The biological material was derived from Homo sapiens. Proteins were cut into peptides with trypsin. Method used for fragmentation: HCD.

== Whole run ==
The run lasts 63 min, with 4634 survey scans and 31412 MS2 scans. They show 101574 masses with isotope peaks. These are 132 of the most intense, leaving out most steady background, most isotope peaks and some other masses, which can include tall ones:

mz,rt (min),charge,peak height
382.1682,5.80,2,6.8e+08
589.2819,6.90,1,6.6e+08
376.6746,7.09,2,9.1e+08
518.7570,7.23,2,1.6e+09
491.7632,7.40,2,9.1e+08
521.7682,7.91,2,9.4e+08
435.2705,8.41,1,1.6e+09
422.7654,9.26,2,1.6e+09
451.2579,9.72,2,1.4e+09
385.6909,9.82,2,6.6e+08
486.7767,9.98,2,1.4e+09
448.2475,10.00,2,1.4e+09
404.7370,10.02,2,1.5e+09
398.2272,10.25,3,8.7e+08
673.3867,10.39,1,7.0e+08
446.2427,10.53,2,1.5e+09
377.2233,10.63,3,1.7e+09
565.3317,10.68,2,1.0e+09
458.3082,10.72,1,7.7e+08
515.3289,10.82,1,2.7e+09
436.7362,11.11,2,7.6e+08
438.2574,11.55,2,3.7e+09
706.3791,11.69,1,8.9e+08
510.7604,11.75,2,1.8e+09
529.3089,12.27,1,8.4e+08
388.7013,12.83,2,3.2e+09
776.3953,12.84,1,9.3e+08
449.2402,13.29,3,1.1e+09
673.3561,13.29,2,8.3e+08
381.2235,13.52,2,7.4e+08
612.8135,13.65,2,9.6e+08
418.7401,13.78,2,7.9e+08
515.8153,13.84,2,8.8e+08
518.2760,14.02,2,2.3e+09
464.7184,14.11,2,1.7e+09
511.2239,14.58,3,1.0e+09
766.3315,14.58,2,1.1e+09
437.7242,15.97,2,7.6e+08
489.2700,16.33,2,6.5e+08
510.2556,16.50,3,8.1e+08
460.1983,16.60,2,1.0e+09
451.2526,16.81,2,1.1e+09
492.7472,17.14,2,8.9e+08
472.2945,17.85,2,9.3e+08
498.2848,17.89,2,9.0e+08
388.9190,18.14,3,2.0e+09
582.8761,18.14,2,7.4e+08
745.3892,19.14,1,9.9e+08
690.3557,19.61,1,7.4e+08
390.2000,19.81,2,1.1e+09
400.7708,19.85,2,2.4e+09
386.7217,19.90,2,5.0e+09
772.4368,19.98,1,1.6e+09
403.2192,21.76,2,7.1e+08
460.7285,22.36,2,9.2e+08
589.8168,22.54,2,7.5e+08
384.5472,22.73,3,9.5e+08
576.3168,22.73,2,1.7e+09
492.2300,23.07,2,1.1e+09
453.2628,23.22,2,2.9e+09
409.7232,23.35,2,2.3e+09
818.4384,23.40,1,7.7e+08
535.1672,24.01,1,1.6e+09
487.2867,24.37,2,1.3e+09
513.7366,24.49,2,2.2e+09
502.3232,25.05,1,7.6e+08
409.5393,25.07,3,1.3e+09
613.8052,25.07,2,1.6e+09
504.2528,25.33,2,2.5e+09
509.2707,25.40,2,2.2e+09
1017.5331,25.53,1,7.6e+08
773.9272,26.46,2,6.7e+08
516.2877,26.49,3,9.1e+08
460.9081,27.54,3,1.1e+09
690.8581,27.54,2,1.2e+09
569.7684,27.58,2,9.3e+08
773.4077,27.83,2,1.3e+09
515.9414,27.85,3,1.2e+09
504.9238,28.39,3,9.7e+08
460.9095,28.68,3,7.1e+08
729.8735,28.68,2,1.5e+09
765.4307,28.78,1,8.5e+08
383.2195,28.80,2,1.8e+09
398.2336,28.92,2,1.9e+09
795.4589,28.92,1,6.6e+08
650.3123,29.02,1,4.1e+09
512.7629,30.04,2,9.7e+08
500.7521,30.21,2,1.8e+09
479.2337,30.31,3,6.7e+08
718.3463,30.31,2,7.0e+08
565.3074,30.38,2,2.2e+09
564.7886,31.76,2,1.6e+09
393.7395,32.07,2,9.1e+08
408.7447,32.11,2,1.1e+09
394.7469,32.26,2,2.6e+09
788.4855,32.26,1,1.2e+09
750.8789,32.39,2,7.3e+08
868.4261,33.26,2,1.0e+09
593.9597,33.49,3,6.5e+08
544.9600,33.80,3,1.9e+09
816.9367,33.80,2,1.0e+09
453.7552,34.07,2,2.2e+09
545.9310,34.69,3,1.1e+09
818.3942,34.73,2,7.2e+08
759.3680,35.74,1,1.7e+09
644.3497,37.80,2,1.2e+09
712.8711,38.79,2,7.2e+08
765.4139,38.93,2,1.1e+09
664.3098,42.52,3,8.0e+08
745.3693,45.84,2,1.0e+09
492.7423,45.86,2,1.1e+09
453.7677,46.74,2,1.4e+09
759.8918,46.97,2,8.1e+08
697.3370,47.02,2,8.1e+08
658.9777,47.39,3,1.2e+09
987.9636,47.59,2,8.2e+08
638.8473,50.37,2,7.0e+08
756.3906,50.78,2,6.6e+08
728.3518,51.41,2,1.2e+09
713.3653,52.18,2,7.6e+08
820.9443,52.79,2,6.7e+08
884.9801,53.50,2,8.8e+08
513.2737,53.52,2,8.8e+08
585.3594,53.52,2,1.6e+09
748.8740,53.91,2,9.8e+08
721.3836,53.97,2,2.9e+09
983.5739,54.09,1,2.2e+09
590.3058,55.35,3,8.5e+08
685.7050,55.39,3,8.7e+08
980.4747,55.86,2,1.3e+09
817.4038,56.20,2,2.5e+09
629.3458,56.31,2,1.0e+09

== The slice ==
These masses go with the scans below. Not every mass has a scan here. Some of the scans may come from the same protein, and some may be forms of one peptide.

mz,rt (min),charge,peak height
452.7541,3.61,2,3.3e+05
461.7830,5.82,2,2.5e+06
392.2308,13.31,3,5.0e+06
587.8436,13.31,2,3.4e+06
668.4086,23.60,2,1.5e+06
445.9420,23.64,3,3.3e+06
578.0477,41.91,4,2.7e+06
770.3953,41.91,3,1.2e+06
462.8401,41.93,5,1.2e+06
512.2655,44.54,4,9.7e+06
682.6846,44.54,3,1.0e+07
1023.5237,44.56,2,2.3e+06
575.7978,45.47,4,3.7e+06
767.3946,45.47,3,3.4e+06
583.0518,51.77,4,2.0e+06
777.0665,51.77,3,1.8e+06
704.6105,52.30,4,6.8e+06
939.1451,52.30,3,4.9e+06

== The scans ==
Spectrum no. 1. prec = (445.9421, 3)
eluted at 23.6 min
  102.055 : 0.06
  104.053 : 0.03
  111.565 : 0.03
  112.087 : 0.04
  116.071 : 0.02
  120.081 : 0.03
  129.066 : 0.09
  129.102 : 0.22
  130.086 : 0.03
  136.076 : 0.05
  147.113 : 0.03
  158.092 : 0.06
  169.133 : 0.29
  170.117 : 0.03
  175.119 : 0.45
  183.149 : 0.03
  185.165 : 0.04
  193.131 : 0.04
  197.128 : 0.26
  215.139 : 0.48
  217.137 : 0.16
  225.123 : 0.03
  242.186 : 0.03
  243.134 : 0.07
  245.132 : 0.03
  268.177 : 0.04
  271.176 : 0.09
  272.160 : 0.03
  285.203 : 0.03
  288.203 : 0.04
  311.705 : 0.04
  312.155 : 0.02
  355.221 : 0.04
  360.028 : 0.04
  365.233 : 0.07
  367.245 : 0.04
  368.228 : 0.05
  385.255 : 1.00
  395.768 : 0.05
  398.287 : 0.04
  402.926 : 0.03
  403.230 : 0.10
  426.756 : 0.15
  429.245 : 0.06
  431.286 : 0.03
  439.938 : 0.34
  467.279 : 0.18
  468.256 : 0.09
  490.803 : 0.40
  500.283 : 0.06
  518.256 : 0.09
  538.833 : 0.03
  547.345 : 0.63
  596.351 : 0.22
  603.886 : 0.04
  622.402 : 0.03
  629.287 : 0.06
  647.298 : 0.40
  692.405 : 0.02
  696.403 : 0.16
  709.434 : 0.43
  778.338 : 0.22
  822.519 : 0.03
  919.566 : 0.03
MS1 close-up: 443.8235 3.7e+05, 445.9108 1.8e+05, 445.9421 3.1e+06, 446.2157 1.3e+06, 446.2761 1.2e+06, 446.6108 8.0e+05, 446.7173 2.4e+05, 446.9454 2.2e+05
Fragment assignments:
ion	m/z
y1	175.119
y2	288.203
y3	385.255
y3^2	193.131
y4	500.283
y6	696.403
y7^2	426.756
y8^2	490.803
y9^2	547.345
y9^3	365.233
y10^2	603.886
y10^3	402.926
b2	243.134
y1-NH3	158.092
y2-NH3	271.176
y3-H2O	367.245
y3-NH3	368.228
y9-NH3^2	538.833
b2-H2O	225.123
b5-H2O	622.402
b5-H2O^2	311.705
a1	102.055
a2	215.139
parent-H2O^3	439.938
int PV-CO	169.133
int PV	197.128
int LK	242.186
int KR	285.203
int PVD	312.155
int LKR	398.287
int RPVD	468.256
Imm-R-NH3	112.087
Top hit: EILKRPVDPIR (secure, 99%)
Source protein: ATP-dependent RNA helicase SUPV3L1, mitochondrial (SUPV3L1, Q8IYB8)
Probably mixed in: LMEDLDR (2+), giving b2 245.132, y3 403.230, y4 518.256, y5 647.298, y6 778.338

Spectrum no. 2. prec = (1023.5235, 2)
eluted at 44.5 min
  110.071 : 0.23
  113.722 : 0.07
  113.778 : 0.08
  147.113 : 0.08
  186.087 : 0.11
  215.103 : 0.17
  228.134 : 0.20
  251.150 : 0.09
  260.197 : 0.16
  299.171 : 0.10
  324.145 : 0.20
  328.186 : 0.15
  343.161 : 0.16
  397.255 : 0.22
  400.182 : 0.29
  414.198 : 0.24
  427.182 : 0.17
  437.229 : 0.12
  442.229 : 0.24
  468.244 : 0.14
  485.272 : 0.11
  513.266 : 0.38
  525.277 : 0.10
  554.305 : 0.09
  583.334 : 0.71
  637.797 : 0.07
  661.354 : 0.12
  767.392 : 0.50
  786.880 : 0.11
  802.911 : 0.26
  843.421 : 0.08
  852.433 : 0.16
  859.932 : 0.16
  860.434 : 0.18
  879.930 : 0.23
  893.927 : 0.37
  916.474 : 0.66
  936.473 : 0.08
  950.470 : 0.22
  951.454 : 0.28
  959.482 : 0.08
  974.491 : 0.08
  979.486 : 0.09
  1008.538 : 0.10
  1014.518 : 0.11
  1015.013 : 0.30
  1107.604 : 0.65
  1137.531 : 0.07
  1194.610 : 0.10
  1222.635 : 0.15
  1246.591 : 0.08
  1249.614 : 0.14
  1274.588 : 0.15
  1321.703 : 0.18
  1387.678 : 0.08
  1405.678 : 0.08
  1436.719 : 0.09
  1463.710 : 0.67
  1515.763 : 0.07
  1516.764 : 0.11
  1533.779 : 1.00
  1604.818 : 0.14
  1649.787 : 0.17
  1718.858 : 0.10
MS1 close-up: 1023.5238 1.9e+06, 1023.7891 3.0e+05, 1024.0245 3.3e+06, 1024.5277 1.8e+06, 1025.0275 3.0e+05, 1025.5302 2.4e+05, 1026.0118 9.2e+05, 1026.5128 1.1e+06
Fragment assignments:
ion	m/z
y1	147.113
y2	260.197
y3	397.255
y4	583.334
y7	852.433
y8	1008.538
y9	1107.604
y9^2	554.305
y10	1222.635
y11	1321.703
y11^2	661.354
y12	1436.719
y13	1533.779
y13^2	767.392
y14	1604.818
y14^2	802.911
y15	1718.858
y15^2	859.932
y16^2	916.474
b2	215.103
b3	328.186
b4	442.229
b5	513.266
b11	1194.610
b14	1463.710
b15	1649.787
b16^2	893.927
b17^2	950.470
y13-H2O	1515.763
y13-NH3	1516.764
a5	485.272
parent-H2O^2	1014.518
parent-NH3^2	1015.013
int NA	186.087
int IN	228.134
int HL	251.150
int INA	299.171
int WH	324.145
int DIN	343.161
int DINA	414.198
int PDVD	427.182
int WHL	437.229
Imm-H	110.071
y15^2 M+1	860.434
Top hit: VDINAPDVDVRGPDWHLK (secure, 99%)
Source protein: Neuroblast differentiation-associated protein AHNAK (AHNAK, Q09666)

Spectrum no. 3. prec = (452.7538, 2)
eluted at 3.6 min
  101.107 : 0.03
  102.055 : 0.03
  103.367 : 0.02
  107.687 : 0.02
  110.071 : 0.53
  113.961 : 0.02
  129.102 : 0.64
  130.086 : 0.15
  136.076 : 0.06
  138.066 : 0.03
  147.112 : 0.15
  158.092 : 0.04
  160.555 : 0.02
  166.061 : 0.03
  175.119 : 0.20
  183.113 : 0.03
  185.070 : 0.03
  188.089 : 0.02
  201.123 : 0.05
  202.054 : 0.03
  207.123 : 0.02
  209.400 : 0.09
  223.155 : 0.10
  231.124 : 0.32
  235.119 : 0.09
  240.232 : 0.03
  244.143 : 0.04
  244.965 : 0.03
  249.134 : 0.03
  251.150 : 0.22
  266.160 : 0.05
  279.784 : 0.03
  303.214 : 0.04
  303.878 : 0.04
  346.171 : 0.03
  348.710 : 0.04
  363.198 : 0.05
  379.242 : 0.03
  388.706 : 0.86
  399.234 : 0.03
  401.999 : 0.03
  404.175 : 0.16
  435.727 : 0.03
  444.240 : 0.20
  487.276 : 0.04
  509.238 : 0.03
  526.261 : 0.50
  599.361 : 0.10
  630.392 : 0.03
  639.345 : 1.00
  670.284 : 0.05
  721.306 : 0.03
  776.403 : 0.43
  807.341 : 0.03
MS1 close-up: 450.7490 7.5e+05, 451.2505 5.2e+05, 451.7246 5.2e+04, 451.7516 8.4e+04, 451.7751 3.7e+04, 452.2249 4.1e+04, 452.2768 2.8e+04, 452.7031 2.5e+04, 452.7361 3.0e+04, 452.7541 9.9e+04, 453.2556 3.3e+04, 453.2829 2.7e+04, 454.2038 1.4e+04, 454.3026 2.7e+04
Fragment assignments:
ion	m/z
y1	175.119
y3	363.198
y4	526.261
y5	639.345
y6	776.403
y6^2	388.706
b2	266.160
b3	379.242
y1-NH3	158.092
y3-NH3	346.171
y4-NH3	509.238
b2-NH3	249.134
a1	101.107
parent-NH3^2	444.240
int HL-CO	223.155
int HL	251.150
Imm-H	110.071
Imm-Y	136.076
Top hit: KHLYSTR (secure, 99%)
Source protein: Large ribosomal subunit protein uL18m (MRPL18, Q9H0U6)

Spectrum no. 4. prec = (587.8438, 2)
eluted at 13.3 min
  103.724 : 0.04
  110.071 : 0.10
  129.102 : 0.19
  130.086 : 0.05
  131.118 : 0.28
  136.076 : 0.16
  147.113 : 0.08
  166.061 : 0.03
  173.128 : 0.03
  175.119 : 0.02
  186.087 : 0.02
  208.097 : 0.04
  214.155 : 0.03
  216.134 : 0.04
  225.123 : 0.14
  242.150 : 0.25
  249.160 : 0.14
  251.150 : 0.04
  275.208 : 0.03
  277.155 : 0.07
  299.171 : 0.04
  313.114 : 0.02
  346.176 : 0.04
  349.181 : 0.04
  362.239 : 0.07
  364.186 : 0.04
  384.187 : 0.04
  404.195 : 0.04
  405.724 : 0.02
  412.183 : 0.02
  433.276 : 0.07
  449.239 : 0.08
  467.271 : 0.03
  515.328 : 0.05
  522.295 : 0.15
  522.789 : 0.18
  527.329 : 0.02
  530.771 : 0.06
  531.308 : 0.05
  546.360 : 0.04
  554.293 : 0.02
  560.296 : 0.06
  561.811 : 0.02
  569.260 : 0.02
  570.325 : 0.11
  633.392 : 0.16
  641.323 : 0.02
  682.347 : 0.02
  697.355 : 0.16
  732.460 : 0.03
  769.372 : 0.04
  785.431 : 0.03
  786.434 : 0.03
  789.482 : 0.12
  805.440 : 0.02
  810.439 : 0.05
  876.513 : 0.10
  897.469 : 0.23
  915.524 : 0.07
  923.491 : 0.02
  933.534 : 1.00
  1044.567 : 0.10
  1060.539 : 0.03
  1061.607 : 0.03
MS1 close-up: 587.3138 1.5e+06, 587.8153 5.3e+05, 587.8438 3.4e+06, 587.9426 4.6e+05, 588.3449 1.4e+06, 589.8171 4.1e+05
Fragment assignments:
ion	m/z
y1	147.113
y2	275.208
y3	362.239
y4	433.276
y5	546.360
y6	633.392
y7	732.460
y8	789.482
y9	876.513
y10	933.534
y10^2	467.271
b2	242.150
b3	299.171
y1-H2O	129.102
y1-NH3	130.086
y10-H2O	915.524
y11-NH3	1044.567
y11-H2O^2	522.295
y11-NH3^2	522.789
b2-NH3	225.123
a2	214.155
int QG	186.087
int SK	216.134
Top hit: LQGSGVSLASKK (secure, 99%)
Source protein: Neuroblast differentiation-associated protein AHNAK (AHNAK, Q09666)

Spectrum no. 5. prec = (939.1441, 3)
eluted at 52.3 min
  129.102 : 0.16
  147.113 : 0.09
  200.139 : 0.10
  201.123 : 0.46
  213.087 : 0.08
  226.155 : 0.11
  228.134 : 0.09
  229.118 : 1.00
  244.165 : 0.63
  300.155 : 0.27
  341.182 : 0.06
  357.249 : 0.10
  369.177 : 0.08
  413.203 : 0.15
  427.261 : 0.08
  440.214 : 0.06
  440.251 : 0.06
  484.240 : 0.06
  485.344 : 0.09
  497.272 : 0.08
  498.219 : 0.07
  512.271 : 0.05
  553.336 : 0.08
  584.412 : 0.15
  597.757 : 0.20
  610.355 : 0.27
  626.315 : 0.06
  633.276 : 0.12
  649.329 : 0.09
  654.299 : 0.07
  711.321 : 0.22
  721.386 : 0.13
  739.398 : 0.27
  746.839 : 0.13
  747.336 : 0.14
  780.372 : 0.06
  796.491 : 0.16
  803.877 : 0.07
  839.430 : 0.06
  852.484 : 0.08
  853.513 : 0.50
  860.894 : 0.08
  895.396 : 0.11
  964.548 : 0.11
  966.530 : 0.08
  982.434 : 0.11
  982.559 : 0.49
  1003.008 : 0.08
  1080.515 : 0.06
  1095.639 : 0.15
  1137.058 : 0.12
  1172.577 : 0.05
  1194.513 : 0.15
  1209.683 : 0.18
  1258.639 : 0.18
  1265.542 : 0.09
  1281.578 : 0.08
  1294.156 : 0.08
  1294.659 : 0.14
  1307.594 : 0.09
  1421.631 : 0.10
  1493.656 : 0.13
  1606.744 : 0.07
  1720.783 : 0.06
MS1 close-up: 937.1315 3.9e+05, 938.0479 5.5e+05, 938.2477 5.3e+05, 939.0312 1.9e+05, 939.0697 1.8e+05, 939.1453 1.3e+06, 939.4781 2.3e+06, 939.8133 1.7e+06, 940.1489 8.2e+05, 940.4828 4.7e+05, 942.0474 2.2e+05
Fragment assignments:
ion	m/z
y1	147.113
y2	244.165
y3	357.249
y4	485.344
y5	584.412
y7	796.491
y8	853.513
y8^2	427.261
y9	982.559
y10	1095.639
y11	1209.683
y18^2	1003.008
y23^2	1258.639
y23^3	839.430
y24^2	1294.156
b2	229.118
b3	300.155
b5	484.240
b12	1281.578
b14	1493.656
b14^2	747.336
b15	1606.744
b15^2	803.877
b16	1720.783
b16^2	860.894
y1-H2O	129.102
y2-H2O	226.155
y9-H2O	964.548
a2	201.123
int IN-CO	200.139
int PD	213.087
int IN	228.134
int GPDV	369.177
int PSLD	413.203
int PDIN	440.214
int PDVK	440.251
int PSLDV	512.271
int PDVKI	553.336
int PSLDVH	649.329
y24^2 M+1	1294.659
Top hit: VEAPSLDVHMDSPDINIEGPDVKIPK (secure, 99%)
Source protein: Neuroblast differentiation-associated protein AHNAK (AHNAK, Q09666)

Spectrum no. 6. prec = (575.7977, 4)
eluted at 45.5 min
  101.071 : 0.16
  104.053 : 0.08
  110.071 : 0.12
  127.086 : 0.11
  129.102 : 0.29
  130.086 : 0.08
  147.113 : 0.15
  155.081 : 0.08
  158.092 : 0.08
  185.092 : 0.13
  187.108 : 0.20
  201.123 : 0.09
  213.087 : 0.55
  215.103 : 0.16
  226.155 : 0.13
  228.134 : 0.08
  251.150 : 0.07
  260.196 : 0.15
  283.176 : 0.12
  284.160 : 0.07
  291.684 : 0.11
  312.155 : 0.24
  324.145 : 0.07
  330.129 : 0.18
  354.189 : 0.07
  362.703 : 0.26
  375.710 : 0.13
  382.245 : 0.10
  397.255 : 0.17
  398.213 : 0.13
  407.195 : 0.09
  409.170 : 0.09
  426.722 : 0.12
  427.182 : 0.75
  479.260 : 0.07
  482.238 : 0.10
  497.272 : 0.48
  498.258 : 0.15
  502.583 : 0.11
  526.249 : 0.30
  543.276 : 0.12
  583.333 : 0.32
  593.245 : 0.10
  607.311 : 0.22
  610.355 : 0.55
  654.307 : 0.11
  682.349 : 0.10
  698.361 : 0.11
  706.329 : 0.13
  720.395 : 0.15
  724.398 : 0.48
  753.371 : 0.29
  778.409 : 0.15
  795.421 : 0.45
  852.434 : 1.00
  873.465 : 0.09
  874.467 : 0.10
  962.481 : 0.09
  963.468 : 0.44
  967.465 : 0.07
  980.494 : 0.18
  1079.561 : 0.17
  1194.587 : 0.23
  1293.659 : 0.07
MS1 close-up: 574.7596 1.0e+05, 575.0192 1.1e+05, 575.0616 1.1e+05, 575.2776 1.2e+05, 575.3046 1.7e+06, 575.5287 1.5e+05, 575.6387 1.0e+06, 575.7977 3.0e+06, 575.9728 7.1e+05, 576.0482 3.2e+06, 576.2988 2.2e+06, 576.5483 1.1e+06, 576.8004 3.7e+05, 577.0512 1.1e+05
Fragment assignments:
ion	m/z
y1	147.113
y2	260.196
y3	397.255
y4	583.333
y5	698.361
y6^2	398.213
y7	852.434
y7^2	426.722
y8	980.494
y9	1079.561
y10	1194.587
y11	1293.659
y13^3	502.583
b2	155.081
b3	283.176
b4	382.245
b5	497.272
b6	610.355
b7	724.398
b7^2	362.703
y1-H2O	129.102
y1-NH3	130.086
y8-H2O	962.481
y8-NH3	963.468
y8-NH3^2	482.238
b5-H2O	479.260
b7-NH3^2	354.189
b8-NH3	778.409
a2	127.086
int PD-CO	185.092
int VD-CO	187.108
int PD	213.087
int VD	215.103
int PK	226.155
int IN	228.134
int HL	251.150
int PDV	312.155
int WH	324.145
int DVD	330.129
int PDVD	427.182
int PDVDV	526.249
int PDVDVQ	654.307
Imm-Q	101.071
Imm-H	110.071
Top hit: GPKVDINAPDVDVQGPDWHLK (secure, 99%)
Source protein: Neuroblast differentiation-associated protein AHNAK (AHNAK, Q09666)
Probably mixed in: IKVTTSQDMLSIMEK (3+), giving y3 407.195, y5 607.311, y6 720.395, b8 873.465

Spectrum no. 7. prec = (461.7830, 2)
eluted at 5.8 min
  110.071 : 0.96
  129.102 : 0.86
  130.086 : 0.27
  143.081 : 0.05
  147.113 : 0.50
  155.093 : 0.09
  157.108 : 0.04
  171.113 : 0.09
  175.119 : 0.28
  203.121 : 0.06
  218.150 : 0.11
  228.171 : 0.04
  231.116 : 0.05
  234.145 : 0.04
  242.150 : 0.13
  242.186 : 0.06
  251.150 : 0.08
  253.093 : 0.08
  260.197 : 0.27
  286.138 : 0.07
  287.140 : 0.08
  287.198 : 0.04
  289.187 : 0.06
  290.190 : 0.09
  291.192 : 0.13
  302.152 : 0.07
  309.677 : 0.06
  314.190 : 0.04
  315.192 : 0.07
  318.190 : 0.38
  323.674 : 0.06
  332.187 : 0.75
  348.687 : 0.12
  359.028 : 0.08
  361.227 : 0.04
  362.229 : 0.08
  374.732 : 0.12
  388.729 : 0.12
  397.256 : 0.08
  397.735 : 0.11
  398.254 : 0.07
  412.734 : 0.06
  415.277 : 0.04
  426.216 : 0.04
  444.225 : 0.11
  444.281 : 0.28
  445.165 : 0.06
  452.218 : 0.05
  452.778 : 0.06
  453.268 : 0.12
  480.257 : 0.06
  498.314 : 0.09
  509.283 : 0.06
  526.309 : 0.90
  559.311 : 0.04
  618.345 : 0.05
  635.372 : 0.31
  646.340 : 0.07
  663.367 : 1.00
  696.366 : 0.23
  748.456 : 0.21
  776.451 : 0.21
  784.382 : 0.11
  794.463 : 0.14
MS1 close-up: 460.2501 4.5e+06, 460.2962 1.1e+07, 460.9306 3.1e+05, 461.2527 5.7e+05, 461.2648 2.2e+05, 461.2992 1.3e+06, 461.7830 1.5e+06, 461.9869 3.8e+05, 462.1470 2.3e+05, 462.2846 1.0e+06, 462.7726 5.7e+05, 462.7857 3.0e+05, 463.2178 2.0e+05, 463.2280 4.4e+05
Fragment assignments:
ion	m/z
y1	147.113
y2	260.197
y3	397.256
b3	398.254
b4	526.309
b5	663.367
b5^2	332.187
b6	776.451
b6^2	388.729
y1-H2O	129.102
y1-NH3	130.086
y2-H2O	242.186
b4-NH3	509.283
b5-NH3	646.340
b5-NH3^2	323.674
a4	498.314
a5	635.372
a6	748.456
parent-H2O^2	452.778
parent-NH3^2	453.268
int QL	242.150
int HL	251.150
Imm-H	110.071
Top hit: RQLQHLK (probable, 95%)
Source protein: Paralemmin-1 (PALM, O75781)

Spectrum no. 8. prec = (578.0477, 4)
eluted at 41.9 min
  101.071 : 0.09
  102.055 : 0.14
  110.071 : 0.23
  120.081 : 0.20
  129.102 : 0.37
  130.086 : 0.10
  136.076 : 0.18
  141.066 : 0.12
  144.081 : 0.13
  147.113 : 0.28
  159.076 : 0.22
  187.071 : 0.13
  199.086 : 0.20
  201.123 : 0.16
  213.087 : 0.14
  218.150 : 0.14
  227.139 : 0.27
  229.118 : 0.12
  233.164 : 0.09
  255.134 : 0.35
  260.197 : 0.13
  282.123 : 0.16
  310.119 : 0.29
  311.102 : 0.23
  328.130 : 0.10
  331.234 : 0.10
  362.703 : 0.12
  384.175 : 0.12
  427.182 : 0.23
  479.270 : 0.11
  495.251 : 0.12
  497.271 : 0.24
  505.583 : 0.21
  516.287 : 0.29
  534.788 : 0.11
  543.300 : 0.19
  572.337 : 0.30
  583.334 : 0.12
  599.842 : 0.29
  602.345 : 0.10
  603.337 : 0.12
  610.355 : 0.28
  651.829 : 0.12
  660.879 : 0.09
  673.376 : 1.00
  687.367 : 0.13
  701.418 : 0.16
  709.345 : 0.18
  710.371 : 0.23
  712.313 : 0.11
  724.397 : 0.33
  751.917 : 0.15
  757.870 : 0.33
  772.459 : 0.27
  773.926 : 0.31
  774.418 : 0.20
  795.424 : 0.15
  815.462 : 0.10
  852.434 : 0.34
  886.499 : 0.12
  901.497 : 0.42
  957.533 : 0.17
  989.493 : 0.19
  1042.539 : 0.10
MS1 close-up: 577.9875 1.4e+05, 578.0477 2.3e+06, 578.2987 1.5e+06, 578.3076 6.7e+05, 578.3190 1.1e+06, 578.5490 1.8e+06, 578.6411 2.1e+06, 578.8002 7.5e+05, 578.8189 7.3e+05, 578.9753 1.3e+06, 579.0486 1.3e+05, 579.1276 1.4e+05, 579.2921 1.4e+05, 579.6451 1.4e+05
Fragment assignments:
ion	m/z
y1	147.113
y2	260.197
y4	583.334
y7	852.434
y8	989.493
y8^2	495.251
y11^2	651.829
y12^2	709.345
b5	497.271
b6	610.355
b7	724.397
b7^2	362.703
y1-H2O	129.102
y1-NH3	130.086
int PDVD	427.182
Imm-H	110.071
Top hit: GPKVDINAPDVDVHGPDWHLK (secure, 99%)
Source protein: Neuroblast differentiation-associated protein AHNAK (AHNAK, Q09666)

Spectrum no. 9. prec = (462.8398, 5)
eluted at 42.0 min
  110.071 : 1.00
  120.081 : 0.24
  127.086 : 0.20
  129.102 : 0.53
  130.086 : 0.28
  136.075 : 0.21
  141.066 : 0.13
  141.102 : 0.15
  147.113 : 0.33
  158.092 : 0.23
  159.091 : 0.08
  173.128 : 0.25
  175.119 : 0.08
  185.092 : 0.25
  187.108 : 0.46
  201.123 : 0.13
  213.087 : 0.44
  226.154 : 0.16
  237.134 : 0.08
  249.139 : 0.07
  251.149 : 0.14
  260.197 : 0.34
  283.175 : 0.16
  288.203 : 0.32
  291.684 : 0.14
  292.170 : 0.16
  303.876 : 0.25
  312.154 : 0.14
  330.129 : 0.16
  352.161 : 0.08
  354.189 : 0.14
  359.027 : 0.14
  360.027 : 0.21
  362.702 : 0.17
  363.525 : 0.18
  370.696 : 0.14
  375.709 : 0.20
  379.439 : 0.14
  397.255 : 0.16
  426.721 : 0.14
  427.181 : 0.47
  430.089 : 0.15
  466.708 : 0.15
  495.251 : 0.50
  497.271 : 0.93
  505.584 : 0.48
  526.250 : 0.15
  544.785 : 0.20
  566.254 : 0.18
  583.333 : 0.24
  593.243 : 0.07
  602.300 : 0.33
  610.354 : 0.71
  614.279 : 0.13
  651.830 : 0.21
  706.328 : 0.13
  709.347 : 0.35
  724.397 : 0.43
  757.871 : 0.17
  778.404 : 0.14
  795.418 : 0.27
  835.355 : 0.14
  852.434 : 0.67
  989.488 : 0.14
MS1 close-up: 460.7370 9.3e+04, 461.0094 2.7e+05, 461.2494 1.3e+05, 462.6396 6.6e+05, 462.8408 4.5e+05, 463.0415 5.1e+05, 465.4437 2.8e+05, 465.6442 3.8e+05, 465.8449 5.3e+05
Fragment assignments:
ion	m/z
y1	147.113
y2	260.197
y3	397.255
y4	583.333
y4^2	292.170
y6	795.418
y7	852.434
y7^2	426.721
y8	989.488
y8^2	495.251
y9^2	544.785
y9^3	363.525
y10^2	602.300
y11^2	651.830
y12^2	709.347
b3	283.175
b5	497.271
b5^2	249.139
b6	610.354
b7	724.397
b7^2	362.702
b15^3	505.584
y1-H2O	129.102
y1-NH3	130.086
b7-NH3^2	354.189
b8-NH3	778.404
a2	127.086
int PD-CO	185.092
int PD	213.087
int PK	226.154
int VH	237.134
int HL	251.149
int PDV	312.154
int DVD	330.129
int DVH	352.161
int PDVD	427.181
int PDVDV	526.250
Imm-H	110.071
Imm-W	159.091
Top hit: GPKVDINAPDVDVHGPDWHLK as its M+1 isotope (secure, 99%)
Source protein: Neuroblast differentiation-associated protein AHNAK (AHNAK, Q09666)

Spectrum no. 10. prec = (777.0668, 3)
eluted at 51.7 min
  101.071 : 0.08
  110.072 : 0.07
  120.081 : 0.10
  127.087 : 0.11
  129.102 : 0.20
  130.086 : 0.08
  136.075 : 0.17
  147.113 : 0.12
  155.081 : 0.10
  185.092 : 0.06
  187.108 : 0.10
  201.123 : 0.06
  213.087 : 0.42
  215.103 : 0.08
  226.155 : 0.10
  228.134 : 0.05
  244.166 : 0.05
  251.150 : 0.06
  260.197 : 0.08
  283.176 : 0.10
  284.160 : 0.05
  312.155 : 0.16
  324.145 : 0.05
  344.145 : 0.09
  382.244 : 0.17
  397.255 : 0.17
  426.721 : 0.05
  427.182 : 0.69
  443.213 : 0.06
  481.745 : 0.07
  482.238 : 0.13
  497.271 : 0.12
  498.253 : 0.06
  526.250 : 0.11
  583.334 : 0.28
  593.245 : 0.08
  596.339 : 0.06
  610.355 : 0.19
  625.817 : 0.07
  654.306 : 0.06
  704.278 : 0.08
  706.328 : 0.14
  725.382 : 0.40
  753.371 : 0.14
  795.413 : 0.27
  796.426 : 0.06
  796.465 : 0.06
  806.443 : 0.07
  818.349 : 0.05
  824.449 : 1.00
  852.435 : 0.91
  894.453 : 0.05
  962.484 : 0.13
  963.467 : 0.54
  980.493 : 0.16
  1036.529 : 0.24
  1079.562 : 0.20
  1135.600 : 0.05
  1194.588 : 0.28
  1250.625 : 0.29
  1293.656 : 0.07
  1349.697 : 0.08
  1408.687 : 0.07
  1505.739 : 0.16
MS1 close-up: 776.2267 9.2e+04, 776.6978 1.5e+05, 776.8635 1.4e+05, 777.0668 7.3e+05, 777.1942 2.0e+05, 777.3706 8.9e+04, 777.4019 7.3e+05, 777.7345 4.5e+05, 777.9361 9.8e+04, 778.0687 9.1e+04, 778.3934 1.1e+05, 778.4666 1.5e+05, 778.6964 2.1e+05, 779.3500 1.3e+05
Fragment assignments:
ion	m/z
y1	147.113
y2	260.197
y3	397.255
y4	583.334
y6	795.413
y7	852.435
y7^2	426.721
y8	980.493
y9	1079.562
y10	1194.588
y11	1293.656
y12	1408.687
y13	1505.739
y13^2	753.371
b2	155.081
b3	283.176
b4	382.244
b5	497.271
b6	610.355
b7	725.382
b8	824.449
b10	1036.529
b11	1135.600
b12	1250.625
b12^2	625.817
b13	1349.697
y1-H2O	129.102
y1-NH3	130.086
y8-H2O	962.484
y8-NH3	963.467
y8-H2O^2	481.745
y8-NH3^2	482.238
b8-H2O	806.443
a2	127.087
int PD-CO	185.092
int VD-CO	187.108
int PD	213.087
int VD	215.103
int PK	226.155
int VQ	228.134
int HL	251.150
int DVP	312.155
int WH	324.145
int DID	344.145
int DVPD	427.182
int VDID	443.213
int PDVDV	526.250
int PDVDVQ	654.306
Imm-Q	101.071
Imm-H	110.072
Top hit: GPKVDIDVPDVDVQGPDWHLK (secure, 99%)
Source protein: Neuroblast differentiation-associated protein AHNAK (AHNAK, Q09666)

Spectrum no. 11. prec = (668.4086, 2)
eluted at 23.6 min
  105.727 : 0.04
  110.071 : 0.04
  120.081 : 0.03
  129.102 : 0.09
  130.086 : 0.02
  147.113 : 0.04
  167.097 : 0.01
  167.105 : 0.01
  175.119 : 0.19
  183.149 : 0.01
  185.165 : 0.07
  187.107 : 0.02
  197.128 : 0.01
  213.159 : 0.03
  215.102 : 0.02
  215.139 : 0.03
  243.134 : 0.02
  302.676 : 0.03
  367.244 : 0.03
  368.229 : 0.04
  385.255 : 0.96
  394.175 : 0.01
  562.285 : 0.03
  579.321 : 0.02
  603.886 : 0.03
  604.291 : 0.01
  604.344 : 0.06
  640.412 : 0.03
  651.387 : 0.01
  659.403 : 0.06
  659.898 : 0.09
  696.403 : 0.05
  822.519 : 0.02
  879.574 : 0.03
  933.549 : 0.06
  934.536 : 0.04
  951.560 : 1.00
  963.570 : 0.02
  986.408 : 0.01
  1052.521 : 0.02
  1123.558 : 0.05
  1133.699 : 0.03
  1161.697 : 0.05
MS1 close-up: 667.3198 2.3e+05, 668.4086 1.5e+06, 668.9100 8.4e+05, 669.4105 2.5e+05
Same neutral mass as scan 1, in a different charge state and at about the same time. The peaks in common include scan 1's b2, y1, y3, y6 and y10^2.
Fragment assignments:
ion	m/z
y1	175.119
y3	385.255
y6	696.403
y10^2	603.886
b2	243.134
b5	640.412
b8	951.560
b10	1161.697
y3-H2O	367.244
y3-NH3	368.229
y8-NH3	963.570
b8-H2O	933.549
b8-NH3	934.536
a2	215.139
a10	1133.699
parent-H2O^2	659.403
parent-NH3^2	659.898
int VD-CO	187.107
int PV	197.128
int VD	215.102
Top hit: EILKRPVDPIR (secure, 98%)
Source protein: ATP-dependent RNA helicase SUPV3L1, mitochondrial (SUPV3L1, Q8IYB8)

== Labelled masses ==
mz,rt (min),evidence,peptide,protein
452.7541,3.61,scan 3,KHLYSTR,MRPL18
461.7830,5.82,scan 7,RQLQHLK,PALM
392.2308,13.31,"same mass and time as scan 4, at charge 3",LQGSGVSLASKK,AHNAK
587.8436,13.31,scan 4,LQGSGVSLASKK,AHNAK
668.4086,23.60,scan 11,EILKRPVDPIR,SUPV3L1
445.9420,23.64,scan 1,EILKRPVDPIR,SUPV3L1
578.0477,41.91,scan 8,GPKVDINAPDVDVHGPDWHLK,AHNAK
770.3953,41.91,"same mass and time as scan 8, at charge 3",GPKVDINAPDVDVHGPDWHLK,AHNAK
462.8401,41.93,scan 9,GPKVDINAPDVDVHGPDWHLK as its M+1 isotope,AHNAK
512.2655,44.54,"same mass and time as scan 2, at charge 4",VDINAPDVDVRGPDWHLK,AHNAK
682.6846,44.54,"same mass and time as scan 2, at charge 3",VDINAPDVDVRGPDWHLK,AHNAK
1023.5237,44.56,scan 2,VDINAPDVDVRGPDWHLK,AHNAK
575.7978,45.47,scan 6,GPKVDINAPDVDVQGPDWHLK,AHNAK
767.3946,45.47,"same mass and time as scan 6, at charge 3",GPKVDINAPDVDVQGPDWHLK,AHNAK
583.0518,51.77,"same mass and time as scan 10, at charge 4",GPKVDIDVPDVDVQGPDWHLK,AHNAK
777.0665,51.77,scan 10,GPKVDIDVPDVDVQGPDWHLK,AHNAK
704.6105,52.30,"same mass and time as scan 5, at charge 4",VEAPSLDVHMDSPDINIEGPDVKIPK,AHNAK
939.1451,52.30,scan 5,VEAPSLDVHMDSPDINIEGPDVKIPK,AHNAK

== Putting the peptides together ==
- Scans 2, 4, 5, 6, 8, 9 and 10: 6 peptides of Neuroblast differentiation-associated protein AHNAK (AHNAK, Q09666). These scans cover residues 3129-3149, 3581-3601, 3914-3931, 4167-4187, 4949-4974 and 5848-5859 of its 5890 residues.